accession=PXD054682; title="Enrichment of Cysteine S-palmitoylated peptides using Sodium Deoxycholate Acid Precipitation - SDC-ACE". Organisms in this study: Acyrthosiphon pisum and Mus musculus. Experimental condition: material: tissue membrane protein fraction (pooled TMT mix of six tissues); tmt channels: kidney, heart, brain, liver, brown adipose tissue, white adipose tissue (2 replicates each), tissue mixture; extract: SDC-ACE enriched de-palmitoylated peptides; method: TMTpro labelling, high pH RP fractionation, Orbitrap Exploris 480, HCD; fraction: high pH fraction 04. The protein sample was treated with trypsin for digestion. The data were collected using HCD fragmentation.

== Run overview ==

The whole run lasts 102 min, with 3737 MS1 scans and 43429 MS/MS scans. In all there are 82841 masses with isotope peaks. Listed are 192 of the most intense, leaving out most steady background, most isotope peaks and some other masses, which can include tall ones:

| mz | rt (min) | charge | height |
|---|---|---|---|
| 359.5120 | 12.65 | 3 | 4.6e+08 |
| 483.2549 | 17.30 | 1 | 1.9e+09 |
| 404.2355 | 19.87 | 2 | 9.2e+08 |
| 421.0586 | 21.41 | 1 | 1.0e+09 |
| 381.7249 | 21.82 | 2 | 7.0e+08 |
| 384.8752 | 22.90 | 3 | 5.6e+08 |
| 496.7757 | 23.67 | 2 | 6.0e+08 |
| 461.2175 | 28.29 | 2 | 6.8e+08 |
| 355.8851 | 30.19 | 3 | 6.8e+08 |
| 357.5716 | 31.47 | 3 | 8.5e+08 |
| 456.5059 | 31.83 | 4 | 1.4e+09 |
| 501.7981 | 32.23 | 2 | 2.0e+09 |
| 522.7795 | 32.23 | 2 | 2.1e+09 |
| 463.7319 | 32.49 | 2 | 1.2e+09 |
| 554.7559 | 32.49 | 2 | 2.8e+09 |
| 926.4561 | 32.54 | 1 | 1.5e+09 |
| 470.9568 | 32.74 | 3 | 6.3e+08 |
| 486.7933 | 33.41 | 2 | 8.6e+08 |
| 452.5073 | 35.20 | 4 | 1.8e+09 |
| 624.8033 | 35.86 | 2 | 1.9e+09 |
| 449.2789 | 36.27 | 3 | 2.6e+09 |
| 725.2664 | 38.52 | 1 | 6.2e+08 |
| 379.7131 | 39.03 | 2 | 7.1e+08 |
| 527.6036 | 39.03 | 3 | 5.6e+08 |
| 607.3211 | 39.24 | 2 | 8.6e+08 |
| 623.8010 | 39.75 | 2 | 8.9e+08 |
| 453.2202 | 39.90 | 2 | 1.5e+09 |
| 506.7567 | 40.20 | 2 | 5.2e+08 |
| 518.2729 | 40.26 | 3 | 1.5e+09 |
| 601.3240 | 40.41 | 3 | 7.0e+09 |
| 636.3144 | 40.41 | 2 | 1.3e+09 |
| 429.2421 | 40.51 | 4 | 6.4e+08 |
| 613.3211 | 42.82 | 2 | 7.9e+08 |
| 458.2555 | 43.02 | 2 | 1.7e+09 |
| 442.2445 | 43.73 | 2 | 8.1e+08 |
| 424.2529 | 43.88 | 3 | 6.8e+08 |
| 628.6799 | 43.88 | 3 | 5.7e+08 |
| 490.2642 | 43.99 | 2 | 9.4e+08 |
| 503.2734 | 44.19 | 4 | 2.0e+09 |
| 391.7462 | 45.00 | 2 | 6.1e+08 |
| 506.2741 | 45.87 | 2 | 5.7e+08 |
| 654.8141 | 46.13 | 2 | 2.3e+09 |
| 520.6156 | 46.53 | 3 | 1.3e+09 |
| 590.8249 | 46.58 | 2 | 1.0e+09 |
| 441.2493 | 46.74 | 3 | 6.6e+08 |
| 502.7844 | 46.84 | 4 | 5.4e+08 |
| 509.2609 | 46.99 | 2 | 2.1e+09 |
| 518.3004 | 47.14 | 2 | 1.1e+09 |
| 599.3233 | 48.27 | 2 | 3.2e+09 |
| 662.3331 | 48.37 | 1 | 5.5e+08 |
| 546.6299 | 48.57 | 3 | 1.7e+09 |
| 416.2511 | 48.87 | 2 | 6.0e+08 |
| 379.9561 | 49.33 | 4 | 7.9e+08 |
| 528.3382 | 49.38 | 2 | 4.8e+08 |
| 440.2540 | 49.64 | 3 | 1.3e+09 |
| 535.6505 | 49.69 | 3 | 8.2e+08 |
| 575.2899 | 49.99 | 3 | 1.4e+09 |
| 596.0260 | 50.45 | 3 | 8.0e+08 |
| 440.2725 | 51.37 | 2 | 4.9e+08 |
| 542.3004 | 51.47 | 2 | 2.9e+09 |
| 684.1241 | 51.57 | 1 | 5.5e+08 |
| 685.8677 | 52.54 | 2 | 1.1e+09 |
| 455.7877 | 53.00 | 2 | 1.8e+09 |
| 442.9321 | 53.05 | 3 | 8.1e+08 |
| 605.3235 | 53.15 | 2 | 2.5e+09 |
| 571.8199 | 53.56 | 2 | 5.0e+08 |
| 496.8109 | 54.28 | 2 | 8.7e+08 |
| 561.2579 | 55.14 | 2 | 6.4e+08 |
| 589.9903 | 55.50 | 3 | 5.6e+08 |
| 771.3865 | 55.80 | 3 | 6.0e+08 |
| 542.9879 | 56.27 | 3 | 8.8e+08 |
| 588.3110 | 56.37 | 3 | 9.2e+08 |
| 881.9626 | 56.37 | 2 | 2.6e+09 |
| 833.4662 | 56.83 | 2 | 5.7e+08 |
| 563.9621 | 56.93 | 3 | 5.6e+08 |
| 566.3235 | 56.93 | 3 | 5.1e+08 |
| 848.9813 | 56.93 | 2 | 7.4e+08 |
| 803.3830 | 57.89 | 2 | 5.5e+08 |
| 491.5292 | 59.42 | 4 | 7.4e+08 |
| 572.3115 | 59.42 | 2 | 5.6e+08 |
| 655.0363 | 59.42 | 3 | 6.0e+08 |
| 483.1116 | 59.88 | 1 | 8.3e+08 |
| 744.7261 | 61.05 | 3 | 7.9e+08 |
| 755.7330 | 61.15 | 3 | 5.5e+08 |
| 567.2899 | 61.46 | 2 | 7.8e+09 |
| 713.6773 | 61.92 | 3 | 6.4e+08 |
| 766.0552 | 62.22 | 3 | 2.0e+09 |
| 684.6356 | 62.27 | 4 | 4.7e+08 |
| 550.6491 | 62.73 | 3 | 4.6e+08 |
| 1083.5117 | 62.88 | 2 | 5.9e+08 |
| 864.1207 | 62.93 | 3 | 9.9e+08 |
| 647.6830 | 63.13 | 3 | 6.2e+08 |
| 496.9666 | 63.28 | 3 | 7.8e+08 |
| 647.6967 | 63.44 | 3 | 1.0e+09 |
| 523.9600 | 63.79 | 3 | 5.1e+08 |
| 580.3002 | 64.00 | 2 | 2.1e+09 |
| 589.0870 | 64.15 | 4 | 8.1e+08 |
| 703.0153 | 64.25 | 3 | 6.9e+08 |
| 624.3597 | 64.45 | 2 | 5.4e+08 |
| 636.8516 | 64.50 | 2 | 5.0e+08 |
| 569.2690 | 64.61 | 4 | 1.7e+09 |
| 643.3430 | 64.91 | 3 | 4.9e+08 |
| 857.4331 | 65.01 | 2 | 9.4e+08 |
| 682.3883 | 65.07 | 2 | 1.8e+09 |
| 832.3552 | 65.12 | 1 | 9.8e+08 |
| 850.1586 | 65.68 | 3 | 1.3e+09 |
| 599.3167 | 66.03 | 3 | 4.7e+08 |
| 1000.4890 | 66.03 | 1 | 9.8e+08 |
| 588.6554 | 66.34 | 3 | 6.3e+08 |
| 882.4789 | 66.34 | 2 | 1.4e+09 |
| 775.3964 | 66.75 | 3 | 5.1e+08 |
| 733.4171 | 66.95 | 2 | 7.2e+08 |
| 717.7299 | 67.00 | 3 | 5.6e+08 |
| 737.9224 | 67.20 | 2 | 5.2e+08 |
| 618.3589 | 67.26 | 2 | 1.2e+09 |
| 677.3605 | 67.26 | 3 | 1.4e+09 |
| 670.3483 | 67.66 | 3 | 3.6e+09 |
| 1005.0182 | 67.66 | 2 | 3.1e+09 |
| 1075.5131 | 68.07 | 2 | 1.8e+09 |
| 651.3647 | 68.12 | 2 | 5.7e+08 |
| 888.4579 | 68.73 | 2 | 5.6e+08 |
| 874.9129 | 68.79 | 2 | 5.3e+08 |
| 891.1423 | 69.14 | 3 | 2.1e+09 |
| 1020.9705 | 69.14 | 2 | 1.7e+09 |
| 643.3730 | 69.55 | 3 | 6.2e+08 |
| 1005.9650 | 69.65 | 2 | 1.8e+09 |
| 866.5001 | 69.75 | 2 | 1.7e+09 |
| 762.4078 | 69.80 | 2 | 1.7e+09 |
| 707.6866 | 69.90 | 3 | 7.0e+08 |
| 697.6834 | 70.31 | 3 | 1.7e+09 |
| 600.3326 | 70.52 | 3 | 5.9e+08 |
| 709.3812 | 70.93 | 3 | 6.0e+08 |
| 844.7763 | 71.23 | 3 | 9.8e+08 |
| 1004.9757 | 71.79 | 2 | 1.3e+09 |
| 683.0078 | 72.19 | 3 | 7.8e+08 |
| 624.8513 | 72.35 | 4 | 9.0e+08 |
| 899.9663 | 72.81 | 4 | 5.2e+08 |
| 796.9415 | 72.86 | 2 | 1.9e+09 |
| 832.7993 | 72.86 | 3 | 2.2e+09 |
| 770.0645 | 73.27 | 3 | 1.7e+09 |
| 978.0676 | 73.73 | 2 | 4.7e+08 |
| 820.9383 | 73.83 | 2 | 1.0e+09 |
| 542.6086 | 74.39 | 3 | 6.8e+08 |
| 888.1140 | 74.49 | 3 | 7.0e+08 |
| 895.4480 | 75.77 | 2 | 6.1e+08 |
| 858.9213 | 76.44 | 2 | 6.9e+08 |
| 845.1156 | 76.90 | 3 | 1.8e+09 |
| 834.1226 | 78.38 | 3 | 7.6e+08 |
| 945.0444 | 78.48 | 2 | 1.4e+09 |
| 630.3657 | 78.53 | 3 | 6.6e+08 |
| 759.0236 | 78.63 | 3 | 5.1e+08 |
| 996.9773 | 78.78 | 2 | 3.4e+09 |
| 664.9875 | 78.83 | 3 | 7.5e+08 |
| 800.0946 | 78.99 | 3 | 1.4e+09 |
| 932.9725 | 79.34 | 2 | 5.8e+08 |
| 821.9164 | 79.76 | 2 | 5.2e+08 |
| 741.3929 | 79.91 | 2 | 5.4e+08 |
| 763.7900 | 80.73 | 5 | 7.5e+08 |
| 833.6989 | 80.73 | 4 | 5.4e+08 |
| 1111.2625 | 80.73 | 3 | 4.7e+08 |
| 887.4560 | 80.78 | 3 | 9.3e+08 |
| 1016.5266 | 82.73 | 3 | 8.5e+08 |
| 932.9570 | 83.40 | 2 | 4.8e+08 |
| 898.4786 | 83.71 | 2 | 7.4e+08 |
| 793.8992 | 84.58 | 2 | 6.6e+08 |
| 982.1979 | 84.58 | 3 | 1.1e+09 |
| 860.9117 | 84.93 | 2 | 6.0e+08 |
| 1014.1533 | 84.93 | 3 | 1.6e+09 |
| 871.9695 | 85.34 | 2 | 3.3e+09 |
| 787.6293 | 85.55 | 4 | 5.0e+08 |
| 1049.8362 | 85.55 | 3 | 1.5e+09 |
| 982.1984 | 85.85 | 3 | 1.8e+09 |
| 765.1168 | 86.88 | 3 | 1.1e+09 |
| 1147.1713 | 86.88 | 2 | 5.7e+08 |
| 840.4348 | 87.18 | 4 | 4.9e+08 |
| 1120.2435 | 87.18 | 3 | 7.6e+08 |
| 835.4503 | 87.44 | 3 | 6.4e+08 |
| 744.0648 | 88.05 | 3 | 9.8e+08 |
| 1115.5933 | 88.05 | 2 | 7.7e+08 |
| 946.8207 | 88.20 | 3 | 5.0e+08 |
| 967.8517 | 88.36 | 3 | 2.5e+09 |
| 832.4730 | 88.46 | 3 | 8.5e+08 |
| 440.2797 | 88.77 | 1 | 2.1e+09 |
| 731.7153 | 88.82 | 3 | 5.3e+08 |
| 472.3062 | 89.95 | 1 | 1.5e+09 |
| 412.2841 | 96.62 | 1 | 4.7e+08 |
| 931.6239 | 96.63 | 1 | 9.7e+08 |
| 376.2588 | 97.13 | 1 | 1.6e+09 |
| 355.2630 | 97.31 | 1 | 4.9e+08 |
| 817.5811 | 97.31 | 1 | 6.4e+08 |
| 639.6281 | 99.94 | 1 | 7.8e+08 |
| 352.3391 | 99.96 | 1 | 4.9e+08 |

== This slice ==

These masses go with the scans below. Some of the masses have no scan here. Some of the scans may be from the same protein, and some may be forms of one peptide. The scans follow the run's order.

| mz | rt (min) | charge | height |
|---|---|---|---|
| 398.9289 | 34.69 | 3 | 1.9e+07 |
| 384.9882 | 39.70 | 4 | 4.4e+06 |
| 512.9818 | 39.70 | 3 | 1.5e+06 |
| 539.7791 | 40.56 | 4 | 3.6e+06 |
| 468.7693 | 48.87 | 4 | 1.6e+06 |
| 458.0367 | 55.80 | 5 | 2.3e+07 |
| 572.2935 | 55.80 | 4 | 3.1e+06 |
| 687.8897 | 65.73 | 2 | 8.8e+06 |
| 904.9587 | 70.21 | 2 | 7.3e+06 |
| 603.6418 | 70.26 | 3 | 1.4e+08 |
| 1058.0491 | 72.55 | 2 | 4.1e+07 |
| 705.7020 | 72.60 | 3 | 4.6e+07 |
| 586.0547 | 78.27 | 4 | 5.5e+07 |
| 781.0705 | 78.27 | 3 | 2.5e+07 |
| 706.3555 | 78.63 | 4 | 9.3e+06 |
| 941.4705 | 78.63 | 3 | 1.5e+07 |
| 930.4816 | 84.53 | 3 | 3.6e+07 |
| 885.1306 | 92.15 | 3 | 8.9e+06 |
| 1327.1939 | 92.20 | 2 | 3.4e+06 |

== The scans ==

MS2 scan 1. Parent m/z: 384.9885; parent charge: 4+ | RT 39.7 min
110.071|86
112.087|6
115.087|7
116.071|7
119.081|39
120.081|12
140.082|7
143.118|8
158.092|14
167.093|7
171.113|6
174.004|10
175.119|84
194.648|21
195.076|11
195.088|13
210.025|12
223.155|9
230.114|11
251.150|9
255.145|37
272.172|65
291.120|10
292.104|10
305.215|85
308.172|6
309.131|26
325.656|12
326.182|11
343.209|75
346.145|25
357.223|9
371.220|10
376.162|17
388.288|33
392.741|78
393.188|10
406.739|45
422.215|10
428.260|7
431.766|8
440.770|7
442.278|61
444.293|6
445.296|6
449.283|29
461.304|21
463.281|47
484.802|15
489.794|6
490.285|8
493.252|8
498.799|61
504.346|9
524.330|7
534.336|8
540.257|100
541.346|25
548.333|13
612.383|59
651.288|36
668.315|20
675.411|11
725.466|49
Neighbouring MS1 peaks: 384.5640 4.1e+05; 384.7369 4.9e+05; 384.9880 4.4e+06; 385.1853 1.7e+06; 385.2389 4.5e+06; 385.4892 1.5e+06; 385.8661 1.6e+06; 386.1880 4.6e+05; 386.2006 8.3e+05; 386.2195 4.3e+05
ID: AK(+304.21)NGHLAVVAPR - 99%
Fragment matches:
110.071: immonium H
305.215: whole tag
175.119: y1
343.209: y3
272.172: y2
442.278: y4
498.799: b7^2
612.383: y6
725.466: y7
463.281: b6^2
406.739: b5^2
255.145: y2-NH3
309.131: internal-NGH
541.346: y5
158.092: y1-NH3
195.088: internal-GH
548.333: b8^2
326.182: y3-NH3
675.411: b4
422.215: internal-NGHL
251.150: internal-HL
223.155: internal-HL-CO
504.346: b2
431.766: y8^2
490.285: b7-NH3^2
143.118: internal-AV-CO
167.093: internal-GH-CO
489.794: b7-H2O^2
112.087: immonium R-NH3
171.113: internal-AV
308.172: internal-GHL

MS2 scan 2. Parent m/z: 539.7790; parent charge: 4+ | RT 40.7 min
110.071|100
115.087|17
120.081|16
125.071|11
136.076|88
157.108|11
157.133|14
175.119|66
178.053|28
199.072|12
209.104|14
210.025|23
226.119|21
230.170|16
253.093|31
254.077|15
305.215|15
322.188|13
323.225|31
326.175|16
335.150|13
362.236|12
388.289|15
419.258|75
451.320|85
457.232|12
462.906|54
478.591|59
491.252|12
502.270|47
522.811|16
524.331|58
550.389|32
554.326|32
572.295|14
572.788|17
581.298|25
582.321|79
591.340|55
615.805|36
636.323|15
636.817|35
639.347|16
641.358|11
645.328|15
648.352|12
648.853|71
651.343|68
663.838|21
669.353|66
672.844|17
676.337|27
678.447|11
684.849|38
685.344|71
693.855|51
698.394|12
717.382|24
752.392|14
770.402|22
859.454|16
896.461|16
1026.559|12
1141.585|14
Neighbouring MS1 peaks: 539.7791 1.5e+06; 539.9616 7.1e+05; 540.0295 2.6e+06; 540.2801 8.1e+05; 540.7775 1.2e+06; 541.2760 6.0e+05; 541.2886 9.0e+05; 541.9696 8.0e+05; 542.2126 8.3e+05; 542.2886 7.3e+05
ID: (+304.21)-GGYSTPQTLANRDRC(+57.02)R - 99%
Fragment matches:
136.076: immonium Y
582.321: b3
419.258: b2
685.344: y11-NH3^2
651.343: b4-H2O
175.119: y1
669.353: b4
462.906: y11^3
693.855: y11^2
684.849: y11-H2O^2
636.817: y10-NH3^2
554.326: a3
581.298: y9^2
770.402: b5
226.119: internal-PQ
572.788: y9-NH3^2
645.328: y10^2
305.215: whole tag
636.323: y10-H2O^2
752.392: b5-H2O
572.295: y9-H2O^2
335.150: y2
491.252: y3
362.236: b1
157.108: y1-H2O
641.358: a4

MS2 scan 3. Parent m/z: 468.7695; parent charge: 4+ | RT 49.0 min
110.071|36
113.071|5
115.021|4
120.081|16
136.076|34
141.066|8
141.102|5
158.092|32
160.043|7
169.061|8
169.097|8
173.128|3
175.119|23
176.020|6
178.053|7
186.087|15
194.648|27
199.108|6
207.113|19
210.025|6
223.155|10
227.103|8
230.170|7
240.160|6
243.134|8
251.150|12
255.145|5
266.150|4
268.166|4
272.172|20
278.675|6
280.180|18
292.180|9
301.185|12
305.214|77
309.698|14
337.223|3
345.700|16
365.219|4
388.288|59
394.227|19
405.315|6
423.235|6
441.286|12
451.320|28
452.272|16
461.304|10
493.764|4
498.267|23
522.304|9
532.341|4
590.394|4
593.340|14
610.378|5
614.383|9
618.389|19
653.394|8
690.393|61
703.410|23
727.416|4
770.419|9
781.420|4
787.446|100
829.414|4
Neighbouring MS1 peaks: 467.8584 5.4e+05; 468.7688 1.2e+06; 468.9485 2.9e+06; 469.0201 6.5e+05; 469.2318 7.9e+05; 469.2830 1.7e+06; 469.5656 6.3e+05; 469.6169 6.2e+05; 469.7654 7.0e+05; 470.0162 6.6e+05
ID: HLGYK(+304.21)PEEYK(+304.21) - 55%; else something else - 45%
Fragment matches:
305.214: whole tag
110.071: immonium H
136.076: immonium Y
451.320: y1
280.180: a3
452.272: b5^2
251.150: b2
223.155: a2
614.383: y2
522.304: y7^3

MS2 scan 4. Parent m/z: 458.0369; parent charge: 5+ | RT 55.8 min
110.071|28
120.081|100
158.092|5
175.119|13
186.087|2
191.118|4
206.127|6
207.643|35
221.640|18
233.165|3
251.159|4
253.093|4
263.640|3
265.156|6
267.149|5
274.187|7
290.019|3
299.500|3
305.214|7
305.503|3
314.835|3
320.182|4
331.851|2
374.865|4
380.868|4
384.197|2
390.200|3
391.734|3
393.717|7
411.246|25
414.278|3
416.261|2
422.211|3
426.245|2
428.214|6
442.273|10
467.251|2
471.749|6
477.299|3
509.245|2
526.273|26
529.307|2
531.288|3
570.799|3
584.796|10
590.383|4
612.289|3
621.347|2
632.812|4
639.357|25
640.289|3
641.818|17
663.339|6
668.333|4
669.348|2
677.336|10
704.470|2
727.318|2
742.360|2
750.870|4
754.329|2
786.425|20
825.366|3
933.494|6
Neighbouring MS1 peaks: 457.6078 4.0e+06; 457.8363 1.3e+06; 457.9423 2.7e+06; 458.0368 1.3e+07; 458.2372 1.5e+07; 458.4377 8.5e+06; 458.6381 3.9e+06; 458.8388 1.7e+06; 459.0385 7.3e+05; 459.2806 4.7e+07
ID: (+304.21)-HSPRC(+57.02)PENAFFLDHVR - 99%
Fragment matches:
120.081: immonium F
110.071: immonium H
526.273: y4
411.246: y3
639.357: y5
786.425: y6
221.640: b1^2
641.818: b8^2
175.119: y1
677.336: b9^2
442.273: b1
584.796: b7^2
274.187: y2
305.214: whole tag
393.717: y6^2
933.494: y7
206.127: y3^2
265.156: b2^2
428.214: b8^3
471.749: b5^2
158.092: y1-NH3
668.333: b9-H2O^2
632.812: b8-H2O^2
253.093: internal-DH
320.182: y5^2
750.870: b10^2
414.278: a1
391.734: b4^2
640.289: internal-PRC(+57.02)PE
390.200: b7^3
263.640: y4^2
314.835: b5^3
742.360: b10-NH3^2
621.347: y5-H2O
754.329: internal-PRC(+57.02)PEN
186.087: internal-NA
529.307: b2
467.251: y7^2
509.245: y4-NH3

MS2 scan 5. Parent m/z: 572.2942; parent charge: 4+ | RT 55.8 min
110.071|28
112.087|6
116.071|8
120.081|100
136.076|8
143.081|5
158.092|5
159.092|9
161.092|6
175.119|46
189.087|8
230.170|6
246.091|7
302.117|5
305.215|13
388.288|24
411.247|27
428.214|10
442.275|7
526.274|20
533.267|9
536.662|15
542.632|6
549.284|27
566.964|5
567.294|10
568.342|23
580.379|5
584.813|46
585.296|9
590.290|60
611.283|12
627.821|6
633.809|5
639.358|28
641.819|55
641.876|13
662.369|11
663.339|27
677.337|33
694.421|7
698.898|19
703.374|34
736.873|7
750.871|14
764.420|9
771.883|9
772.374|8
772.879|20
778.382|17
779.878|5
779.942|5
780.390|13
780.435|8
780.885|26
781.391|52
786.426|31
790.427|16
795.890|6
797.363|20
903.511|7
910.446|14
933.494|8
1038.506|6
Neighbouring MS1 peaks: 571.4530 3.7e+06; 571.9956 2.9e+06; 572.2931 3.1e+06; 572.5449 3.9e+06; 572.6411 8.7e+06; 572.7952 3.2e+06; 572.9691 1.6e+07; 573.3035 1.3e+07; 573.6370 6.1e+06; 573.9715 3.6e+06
Same neutral mass as scan 4, in a different charge state and at about the same time. Shared peaks include that scan's b9^2, b10^2, y1, y3, y4, y5, y6 and y7.
ID: (+304.21)-HSPRC(+57.02)PENAFFLDHVR - 99%
Fragment matches:
120.081: immonium F
641.819: b8^2
175.119: y1
677.337: b9^2
786.426: y6
110.071: immonium H
639.358: y5
411.247: y3
526.274: y4
750.871: b10^2
305.215: whole tag
428.214: b8^3
933.494: y7
442.275: b1
112.087: immonium R-NH3
158.092: y1-NH3

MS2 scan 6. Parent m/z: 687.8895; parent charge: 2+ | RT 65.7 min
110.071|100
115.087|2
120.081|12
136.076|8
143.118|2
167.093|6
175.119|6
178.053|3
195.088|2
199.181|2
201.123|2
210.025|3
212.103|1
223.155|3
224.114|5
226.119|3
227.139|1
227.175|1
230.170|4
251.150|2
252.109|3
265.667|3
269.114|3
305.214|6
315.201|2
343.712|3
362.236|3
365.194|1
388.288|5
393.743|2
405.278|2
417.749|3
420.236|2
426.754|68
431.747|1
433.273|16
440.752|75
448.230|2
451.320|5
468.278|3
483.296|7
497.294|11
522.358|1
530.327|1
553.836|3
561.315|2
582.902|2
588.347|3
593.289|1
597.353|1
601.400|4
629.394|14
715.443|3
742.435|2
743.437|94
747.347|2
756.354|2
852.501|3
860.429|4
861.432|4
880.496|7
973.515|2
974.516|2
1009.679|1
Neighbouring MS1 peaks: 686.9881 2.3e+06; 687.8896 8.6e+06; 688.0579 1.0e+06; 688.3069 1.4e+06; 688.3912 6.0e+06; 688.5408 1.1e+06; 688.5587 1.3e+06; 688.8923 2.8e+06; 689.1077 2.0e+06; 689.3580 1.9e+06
ID: (+304.21)-GAPVGGHILSY - 99%
Fragment matches:
110.071: immonium H
743.437: b6
440.752: b7^2
433.273: b2
629.394: b4
497.294: b8^2
136.076: immonium Y
880.496: b7
167.093: internal-GH-CO
305.214: whole tag
601.400: a4
553.836: b9^2
715.443: a6
852.501: a7
588.347: b10-H2O^2
252.109: internal-GGH
362.236: b1
223.155: internal-HI-CO
269.114: y2
251.150: internal-HI
201.123: internal-LS
199.181: internal-IL-CO
448.230: internal-PVGGH
195.088: internal-GH
405.278: a2
561.315: internal-PVGGHI
365.194: internal-GGHI
431.747: b7-H2O^2
530.327: b3
227.175: internal-IL
597.353: b10^2

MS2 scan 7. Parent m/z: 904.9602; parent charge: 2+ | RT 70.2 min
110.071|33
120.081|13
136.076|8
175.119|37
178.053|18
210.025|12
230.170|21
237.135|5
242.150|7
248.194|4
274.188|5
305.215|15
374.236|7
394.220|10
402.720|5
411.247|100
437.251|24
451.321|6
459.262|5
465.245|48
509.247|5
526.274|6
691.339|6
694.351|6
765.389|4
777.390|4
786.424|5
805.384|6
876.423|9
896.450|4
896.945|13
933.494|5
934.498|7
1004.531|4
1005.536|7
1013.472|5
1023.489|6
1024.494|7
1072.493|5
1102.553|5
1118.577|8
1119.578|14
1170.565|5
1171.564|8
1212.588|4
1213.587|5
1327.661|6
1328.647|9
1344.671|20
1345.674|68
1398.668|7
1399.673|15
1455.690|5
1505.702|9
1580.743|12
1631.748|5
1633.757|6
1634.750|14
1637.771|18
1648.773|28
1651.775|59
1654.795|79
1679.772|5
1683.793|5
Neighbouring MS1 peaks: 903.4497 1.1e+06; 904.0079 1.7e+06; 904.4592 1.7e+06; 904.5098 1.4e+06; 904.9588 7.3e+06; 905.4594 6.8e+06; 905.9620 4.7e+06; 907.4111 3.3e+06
Against scan 5, this peptide measures about 477.24 Da lighter. Shared peaks include that scan's y1, y3, y4, y6 and y7.
ID: (+304.21)-C(+57.02)PENAFFLDHVR - 99%
Fragment matches:
411.247: y3
465.245: b1
175.119: y1
110.071: immonium H
437.251: a1
1344.671: y11
305.215: whole tag
120.081: immonium F
394.220: y3-NH3
876.423: b5
1118.577: y9
1024.494: b6 M+1
1398.668: b9
691.339: b3
1023.489: b6
526.274: y4
805.384: b4
237.135: internal-HV
933.494: y7
786.424: y6
274.188: y2
509.247: y4-NH3
1170.565: b7
777.390: a4
896.450: precursor-NH3^2
1004.531: y8

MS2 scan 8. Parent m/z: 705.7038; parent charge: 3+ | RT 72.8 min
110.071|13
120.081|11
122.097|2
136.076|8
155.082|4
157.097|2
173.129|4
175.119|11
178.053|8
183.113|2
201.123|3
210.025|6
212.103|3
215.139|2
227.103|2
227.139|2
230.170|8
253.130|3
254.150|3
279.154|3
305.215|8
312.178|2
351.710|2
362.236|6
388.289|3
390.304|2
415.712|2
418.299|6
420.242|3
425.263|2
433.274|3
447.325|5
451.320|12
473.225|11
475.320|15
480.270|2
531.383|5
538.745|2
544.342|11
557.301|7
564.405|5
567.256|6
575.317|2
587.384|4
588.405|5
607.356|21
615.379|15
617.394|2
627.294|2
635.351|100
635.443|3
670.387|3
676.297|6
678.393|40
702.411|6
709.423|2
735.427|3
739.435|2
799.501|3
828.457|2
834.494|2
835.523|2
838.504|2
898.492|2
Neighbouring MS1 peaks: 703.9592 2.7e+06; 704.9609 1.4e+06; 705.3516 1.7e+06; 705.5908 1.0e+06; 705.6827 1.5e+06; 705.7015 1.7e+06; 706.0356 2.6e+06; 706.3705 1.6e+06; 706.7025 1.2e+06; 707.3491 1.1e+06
ID: (+304.21)-DHIC(+57.02)DMGFEAAIK(+304.21) - 99%
Fragment matches:
110.071: immonium H
451.320: y1
120.081: immonium F
473.225: b5^2
305.215: whole tag
557.301: b2
567.256: b7^2
564.405: y2
670.387: b3
635.443: y3
279.154: b2^2
420.242: b1
415.712: b4^2
835.523: y5
538.745: b6^2

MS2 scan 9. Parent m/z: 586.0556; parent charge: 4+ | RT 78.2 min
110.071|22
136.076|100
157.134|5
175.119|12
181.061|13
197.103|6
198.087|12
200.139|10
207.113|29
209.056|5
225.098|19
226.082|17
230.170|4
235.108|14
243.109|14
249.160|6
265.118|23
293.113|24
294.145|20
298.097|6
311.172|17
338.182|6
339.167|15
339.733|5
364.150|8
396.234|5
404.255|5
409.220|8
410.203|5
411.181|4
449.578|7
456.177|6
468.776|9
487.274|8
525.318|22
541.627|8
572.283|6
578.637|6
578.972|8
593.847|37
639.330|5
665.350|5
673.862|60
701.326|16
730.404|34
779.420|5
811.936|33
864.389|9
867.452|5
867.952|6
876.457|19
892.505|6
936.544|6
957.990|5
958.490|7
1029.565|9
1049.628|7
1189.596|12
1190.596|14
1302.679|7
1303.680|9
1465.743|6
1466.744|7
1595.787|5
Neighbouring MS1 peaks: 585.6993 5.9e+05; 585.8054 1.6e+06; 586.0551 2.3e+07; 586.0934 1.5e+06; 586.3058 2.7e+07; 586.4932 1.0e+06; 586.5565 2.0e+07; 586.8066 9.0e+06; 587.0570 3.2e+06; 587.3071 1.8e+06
ID: QNIAYEYLC(+57.02)HLEEAK(+304.21)R - 99%
Fragment matches:
136.076: immonium Y
673.862: y8^2
593.847: y7^2
730.404: y9^2
811.936: y10^2
207.113: internal-AY-CO
293.113: internal-YE
265.118: internal-YE-CO
110.071: immonium H
525.318: y6^2
876.457: y11^2
225.098: b2-H2O
226.082: b2-NH3
701.326: b6-H2O
339.167: b3-NH3
235.108: internal-AY
243.109: b2
175.119: y1
468.776: y5^2
864.389: b7-H2O
409.220: b4-H2O
364.150: internal-AYE
487.274: y9^3
541.627: y10^3
958.490: y12^2 M+1
449.578: y8^3
1049.628: y6
338.182: b3-H2O
572.283: b5-H2O
936.544: y5
298.097: internal-C(+57.02)H
867.952: y11-NH3^2
456.177: internal-YEY
396.234: y7^3
957.990: y12^2
665.350: y8-NH3^2
404.255: y4^2
410.203: b4-NH3
339.733: y3^2
867.452: y11-H2O^2
411.181: internal-LC(+57.02)H

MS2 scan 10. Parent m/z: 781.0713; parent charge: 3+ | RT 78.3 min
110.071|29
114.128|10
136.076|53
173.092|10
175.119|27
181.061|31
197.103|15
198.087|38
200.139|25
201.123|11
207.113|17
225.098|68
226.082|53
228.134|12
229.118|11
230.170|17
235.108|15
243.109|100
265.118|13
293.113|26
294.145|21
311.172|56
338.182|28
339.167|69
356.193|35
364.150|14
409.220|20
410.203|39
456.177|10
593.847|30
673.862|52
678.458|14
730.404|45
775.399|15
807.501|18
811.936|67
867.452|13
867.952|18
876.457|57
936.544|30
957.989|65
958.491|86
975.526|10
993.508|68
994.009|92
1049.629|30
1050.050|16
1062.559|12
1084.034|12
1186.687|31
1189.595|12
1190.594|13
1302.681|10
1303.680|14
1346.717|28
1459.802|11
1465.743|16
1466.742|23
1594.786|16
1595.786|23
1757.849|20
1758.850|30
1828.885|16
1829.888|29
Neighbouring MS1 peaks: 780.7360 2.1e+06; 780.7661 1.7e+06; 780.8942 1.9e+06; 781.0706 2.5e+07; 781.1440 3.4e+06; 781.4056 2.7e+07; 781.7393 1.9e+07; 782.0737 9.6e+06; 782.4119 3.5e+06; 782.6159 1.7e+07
Same neutral mass as scan 9, at another charge and at about the same time. Shared peaks include that scan's y5, y6, y7^2, y8^2, y9^2, y10^2, y11^2 and y12^2.
ID: QNIAYEYLC(+57.02)HLEEAK(+304.21)R - 99%
Fragment matches:
243.109: b2
994.009: y13^2 M+1
958.491: y12^2 M+1
339.167: b3-NH3
225.098: b2-H2O
993.508: y13^2
811.936: y10^2
957.989: y12^2
876.457: y11^2
136.076: immonium Y
226.082: b2-NH3
673.862: y8^2
730.404: y9^2
410.203: b4-NH3
356.193: b3
1186.687: y7
1049.629: y6
936.544: y5
593.847: y7^2
110.071: immonium H
1346.717: y8
338.182: b3-H2O
175.119: y1
293.113: internal-YE
200.139: internal-NI-CO
409.220: b4-H2O
867.952: y11-NH3^2
807.501: y4
207.113: internal-AY-CO
1050.050: y14^2
775.399: precursor-NH3^3
235.108: internal-AY
678.458: y3
364.150: internal-AYE
867.452: y11-H2O^2
265.118: internal-YE-CO
228.134: internal-NI
1459.802: y9
456.177: internal-YEY

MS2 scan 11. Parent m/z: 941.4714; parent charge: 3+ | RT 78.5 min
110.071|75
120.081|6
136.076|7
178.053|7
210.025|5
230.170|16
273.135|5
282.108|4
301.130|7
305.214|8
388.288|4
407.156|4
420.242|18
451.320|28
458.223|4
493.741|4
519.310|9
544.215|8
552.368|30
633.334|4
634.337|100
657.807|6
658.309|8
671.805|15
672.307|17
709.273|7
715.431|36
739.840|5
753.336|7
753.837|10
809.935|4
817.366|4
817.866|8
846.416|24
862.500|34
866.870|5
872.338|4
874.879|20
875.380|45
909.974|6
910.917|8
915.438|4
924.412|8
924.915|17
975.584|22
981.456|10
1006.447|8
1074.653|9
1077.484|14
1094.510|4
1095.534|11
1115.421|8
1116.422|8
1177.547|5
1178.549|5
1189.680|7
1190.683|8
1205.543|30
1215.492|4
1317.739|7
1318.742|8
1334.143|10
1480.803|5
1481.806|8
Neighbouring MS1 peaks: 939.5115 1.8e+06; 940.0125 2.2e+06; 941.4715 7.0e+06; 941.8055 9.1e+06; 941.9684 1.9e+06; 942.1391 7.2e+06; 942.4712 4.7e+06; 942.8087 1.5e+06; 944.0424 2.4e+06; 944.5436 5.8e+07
ID: (+304.21)-DVDPDC(+57.02)AQHYQDVLFYTK(+304.21) - 99%
Fragment matches:
634.337: b3
110.071: immonium H
715.431: y3
862.500: y4
552.368: y2
1205.543: b8
451.320: y1
846.416: b5
975.584: y5
874.879: b12^2
420.242: b1
924.915: b13^2 M+1
672.307: b9^2 M+1
671.805: b9^2
1077.484: b7
753.837: b10^2 M+1
1074.653: y6
519.310: b2
924.412: b13^2
544.215: internal-HYQD
1190.683: y7 M+1
1318.742: y8 M+1
305.214: whole tag
817.866: b11^2 M+1
1481.806: y9 M+1
1006.447: b6
136.076: immonium Y
1317.739: y8
301.130: internal-HY
1189.680: y7
709.273: internal-PDC(+57.02)AQH
753.336: b10^2
120.081: immonium F
273.135: internal-HY-CO
1177.547: b17-H2O^2
1480.803: y9
817.366: b11^2
407.156: internal-YQD

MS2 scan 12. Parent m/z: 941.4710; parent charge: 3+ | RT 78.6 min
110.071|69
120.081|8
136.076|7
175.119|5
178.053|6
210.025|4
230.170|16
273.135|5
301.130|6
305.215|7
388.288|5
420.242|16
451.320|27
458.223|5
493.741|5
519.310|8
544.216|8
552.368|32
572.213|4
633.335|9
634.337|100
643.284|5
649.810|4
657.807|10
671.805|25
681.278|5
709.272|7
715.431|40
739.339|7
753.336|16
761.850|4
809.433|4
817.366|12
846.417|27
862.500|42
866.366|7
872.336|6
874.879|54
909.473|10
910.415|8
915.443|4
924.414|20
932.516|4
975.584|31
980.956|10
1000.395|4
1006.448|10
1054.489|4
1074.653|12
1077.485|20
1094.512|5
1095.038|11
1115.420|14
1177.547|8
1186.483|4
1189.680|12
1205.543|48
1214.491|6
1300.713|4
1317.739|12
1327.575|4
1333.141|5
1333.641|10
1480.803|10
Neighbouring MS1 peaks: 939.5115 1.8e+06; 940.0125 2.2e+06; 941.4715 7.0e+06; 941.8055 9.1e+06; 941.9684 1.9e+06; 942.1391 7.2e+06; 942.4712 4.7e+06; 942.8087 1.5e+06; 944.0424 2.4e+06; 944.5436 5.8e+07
Same precursor as scan 11 and at about the same time. The peaks in common include scan 11's y2, y3, y4, y5, y6, y7, y8 and y9.
ID: (+304.21)-DVDPDC(+57.02)AQHYQDVLFYTK(+304.21) - 99%
Fragment matches:
634.337: b3
110.071: immonium H
874.879: b12^2
1205.543: b8
862.500: y4
715.431: y3
552.368: y2
975.584: y5
451.320: y1
846.417: b5
671.805: b9^2
1077.485: b7
924.414: b13^2
420.242: b1
753.336: b10^2
1189.680: y7
817.366: b11^2
1317.739: y8
1074.653: y6
1095.038: y15^2
1480.803: y9
1006.448: b6
980.956: b14^2
519.310: b2
1177.547: b17-H2O^2
544.216: internal-HYQD
120.081: immonium F
709.272: internal-PDC(+57.02)AQH
305.215: whole tag
866.366: b12-NH3^2
136.076: immonium Y
301.130: internal-HY
273.135: internal-HY-CO
1300.713: y8-NH3
572.213: internal-PDC(+57.02)AQ
809.433: y10^2
1054.489: b15^2

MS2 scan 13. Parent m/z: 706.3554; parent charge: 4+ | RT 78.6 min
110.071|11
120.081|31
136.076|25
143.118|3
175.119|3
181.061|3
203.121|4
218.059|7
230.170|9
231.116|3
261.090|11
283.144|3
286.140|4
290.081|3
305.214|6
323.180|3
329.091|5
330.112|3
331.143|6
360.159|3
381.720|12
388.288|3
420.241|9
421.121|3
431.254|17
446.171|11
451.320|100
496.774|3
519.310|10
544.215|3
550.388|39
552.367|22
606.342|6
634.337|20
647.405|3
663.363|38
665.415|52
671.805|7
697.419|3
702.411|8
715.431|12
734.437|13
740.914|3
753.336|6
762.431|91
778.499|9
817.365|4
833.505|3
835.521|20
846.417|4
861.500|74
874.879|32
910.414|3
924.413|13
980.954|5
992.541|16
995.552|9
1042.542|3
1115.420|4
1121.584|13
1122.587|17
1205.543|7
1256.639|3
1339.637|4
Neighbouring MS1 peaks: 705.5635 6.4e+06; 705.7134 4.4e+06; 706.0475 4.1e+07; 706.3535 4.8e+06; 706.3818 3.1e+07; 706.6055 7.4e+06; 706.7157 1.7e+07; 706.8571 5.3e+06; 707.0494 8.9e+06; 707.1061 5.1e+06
Same neutral mass as scan 11, at another charge and at about the same time. The peaks in common include scan 11's b9^2, b10^2, b11^2, b12^2, b13^2, y1, y2 and y3.
ID: (+304.21)-DVDPDC(+57.02)AQHYQDVLFYTK(+304.21) - 99%
Fragment matches:
451.320: y1
874.879: b12^2
120.081: immonium F
136.076: immonium Y
552.367: y2
634.337: b3
924.413: b13^2
715.431: y3
110.071: immonium H
519.310: b2
420.241: b1
671.805: b9^2
1205.543: b8
305.214: whole tag
753.336: b10^2
606.342: a3
980.954: b14^2
846.417: b5
817.365: b11^2
697.419: y3-H2O
544.215: internal-HYQD

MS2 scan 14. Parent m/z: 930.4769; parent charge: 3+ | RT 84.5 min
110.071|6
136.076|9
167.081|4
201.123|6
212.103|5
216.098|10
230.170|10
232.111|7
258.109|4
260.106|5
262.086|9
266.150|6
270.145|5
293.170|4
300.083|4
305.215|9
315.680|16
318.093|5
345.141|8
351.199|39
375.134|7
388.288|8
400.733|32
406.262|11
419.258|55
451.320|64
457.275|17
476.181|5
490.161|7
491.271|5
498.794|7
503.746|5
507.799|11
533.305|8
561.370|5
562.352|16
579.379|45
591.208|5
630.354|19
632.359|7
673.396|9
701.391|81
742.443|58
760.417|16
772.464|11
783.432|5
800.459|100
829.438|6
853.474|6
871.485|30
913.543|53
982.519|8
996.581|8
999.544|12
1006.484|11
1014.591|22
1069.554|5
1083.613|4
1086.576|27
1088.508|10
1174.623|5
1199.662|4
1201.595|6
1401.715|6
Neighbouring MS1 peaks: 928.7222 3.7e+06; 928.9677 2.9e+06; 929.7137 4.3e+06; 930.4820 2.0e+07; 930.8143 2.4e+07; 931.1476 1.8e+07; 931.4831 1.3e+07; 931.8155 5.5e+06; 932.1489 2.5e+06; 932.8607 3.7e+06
ID: (+304.21)-NPNAVLTC(+57.02)VDDSLSQEYQK(+304.21) - 90%
Fragment matches:
800.459: b5
701.391: b4
451.320: y1
742.443: y3
419.258: b1
913.543: b6
579.379: y2
871.485: y4
1086.576: y6
1014.591: b7
630.354: b3
562.352: y2-NH3
999.544: y5
772.464: a5
216.098: internal-SQ
136.076: immonium Y
262.086: internal-TC(+57.02)
305.215: whole tag
673.396: a4
996.581: b7-H2O
345.141: internal-SQE
982.519: y5-NH3
232.111: internal-C(+57.02)V-CO
490.161: internal-C(+57.02)VDD
375.134: internal-C(+57.02)VD
1401.715: y9
201.123: internal-SL
853.474: y4-H2O
260.106: internal-C(+57.02)V
561.370: y2-H2O
783.432: b5-NH3
476.181: internal-TC(+57.02)VD
1174.623: b8
212.103: internal-PN
1069.554: y6-NH3
491.271: y5-H2O^2
318.093: internal-DDS
258.109: internal-QE
300.083: internal-DDS-H2O
1199.662: y7

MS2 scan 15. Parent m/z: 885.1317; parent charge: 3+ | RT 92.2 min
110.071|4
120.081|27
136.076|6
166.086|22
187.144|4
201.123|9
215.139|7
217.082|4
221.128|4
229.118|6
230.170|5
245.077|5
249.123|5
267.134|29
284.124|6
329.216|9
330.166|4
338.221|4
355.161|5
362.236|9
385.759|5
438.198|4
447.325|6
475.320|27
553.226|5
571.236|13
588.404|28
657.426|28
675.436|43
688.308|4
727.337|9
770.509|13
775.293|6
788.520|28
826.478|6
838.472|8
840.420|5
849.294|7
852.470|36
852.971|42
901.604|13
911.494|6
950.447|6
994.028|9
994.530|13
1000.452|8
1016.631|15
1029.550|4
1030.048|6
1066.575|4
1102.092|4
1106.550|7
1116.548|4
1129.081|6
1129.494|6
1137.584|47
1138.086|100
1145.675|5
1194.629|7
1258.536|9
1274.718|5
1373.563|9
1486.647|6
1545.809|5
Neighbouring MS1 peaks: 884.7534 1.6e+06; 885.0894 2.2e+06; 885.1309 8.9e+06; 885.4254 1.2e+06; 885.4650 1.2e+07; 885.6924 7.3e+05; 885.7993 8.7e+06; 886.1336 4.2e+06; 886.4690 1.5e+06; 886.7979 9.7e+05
ID: (+304.21)-GIISILDEEC(+57.02)LRPGEATDLTF - 99%
Fragment matches:
1138.086: b18^2 M+1
1137.584: b18^2
675.436: b4
852.971: b12^2 M+1
852.470: b12^2
267.134: y2
588.404: b3
788.520: b5
657.426: b4-H2O
475.320: b2
120.081: immonium F
166.086: y1
1016.631: b7
994.530: b15^2 M+1
901.604: b6
571.236: internal-PGEATD
770.509: b5-H2O
201.123: internal-IS
362.236: b1
994.028: b15^2
1106.550: y10
215.139: internal-LT
1129.081: b18-NH3^2
950.447: y9
229.118: internal-LD
284.124: internal-PGE
447.325: a2
1030.048: b16^2 M+1
245.077: internal-DE
249.123: y2-H2O
355.161: internal-PGEA
1145.675: b8
1274.718: b9
330.166: internal-TDL
217.082: internal-TD
187.144: internal-LT-CO
1029.550: b16^2

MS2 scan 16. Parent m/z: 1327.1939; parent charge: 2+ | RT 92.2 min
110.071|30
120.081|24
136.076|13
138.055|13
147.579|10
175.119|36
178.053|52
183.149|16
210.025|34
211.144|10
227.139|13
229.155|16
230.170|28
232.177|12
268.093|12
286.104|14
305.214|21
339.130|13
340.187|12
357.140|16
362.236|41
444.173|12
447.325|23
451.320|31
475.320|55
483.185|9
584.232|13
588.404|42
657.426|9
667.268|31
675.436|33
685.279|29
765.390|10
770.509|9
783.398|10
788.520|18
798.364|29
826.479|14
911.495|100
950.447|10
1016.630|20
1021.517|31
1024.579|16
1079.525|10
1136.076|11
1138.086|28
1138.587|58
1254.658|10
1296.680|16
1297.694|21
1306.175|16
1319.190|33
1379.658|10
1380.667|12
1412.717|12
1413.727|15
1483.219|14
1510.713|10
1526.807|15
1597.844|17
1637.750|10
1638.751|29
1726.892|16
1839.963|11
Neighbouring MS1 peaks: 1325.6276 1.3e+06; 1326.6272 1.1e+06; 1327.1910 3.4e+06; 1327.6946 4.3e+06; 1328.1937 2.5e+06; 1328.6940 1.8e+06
Same neutral mass as scan 15, at another charge and at about the same time. The peaks in common include that scan's b1, b2, b3, b4, b5, b7 and y9.
ID: (+304.21)-GIISILDEEC(+57.02)LRPGEATDLTF - 90%
Fragment matches:
475.320: b2
588.404: b3
362.236: b1
675.436: b4
120.081: immonium F
447.325: a2
305.214: whole tag
1016.630: b7
788.520: b5
1380.667: y12 M+1
950.447: y9
1637.750: y14
1379.658: y12
657.426: b4-H2O
770.509: b5-H2O

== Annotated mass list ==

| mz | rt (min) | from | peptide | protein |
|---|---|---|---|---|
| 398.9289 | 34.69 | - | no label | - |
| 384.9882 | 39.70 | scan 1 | AK(+304.21)NGHLAVVAPR | Myo1c |
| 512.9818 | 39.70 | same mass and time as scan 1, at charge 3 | AK(+304.21)NGHLAVVAPR | Myo1c |
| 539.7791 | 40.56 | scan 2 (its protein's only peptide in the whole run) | (+304.21)-GGYSTPQTLANRDRC(+57.02)R | Kcnma1 (rests on one peptide) |
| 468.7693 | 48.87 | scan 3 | HLGYK(+304.21)PEEYK(+304.21) (uncertain) | Myo1c, if the peptide is right |
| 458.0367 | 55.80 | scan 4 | (+304.21)-HSPRC(+57.02)PENAFFLDHVR | Myo1c |
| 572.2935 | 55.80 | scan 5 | (+304.21)-HSPRC(+57.02)PENAFFLDHVR | Myo1c |
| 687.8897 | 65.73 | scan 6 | (+304.21)-GAPVGGHILSY | Myo1c |
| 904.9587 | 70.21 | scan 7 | (+304.21)-C(+57.02)PENAFFLDHVR | Myo1c |
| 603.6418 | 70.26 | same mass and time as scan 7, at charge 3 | (+304.21)-C(+57.02)PENAFFLDHVR | Myo1c |
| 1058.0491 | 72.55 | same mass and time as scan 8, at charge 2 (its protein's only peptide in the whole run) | (+304.21)-DHIC(+57.02)DMGFEAAIK(+304.21) | Atp7b (rests on one peptide) |
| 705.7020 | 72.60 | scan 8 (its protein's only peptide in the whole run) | (+304.21)-DHIC(+57.02)DMGFEAAIK(+304.21) | Atp7b (rests on one peptide) |
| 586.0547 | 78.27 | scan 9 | QNIAYEYLC(+57.02)HLEEAK(+304.21)R | Iqgap2 |
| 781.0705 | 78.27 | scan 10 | QNIAYEYLC(+57.02)HLEEAK(+304.21)R | Iqgap2 |
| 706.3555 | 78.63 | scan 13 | (+304.21)-DVDPDC(+57.02)AQHYQDVLFYTK(+304.21) | Iqgap2 |
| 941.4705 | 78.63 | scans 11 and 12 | (+304.21)-DVDPDC(+57.02)AQHYQDVLFYTK(+304.21) | Iqgap2 |
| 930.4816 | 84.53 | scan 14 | (+304.21)-NPNAVLTC(+57.02)VDDSLSQEYQK(+304.21) | Iqgap2 |
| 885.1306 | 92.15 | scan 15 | (+304.21)-GIISILDEEC(+57.02)LRPGEATDLTF | Myo1c |
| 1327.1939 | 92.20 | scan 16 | (+304.21)-GIISILDEEC(+57.02)LRPGEATDLTF | Myo1c |

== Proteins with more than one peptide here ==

- Scans 1, 4, 5, 6, 7, 15 and 16: 5 peptides of Unconventional myosin-Ic (Myo1c, Q9WTI7). These scans cover residues 210-220, 489-509, 798-813 and 1048-1059 of its 1063 residues. Scan 3 may belong here too.
- Scans 9, 10, 11, 12, 13 and 14: 3 peptides of Ras GTPase-activating-like protein IQGAP2 (Iqgap2, Q3UQ44). These scans cover residues 34-49, 239-257 and 485-502 of its 1575 residues.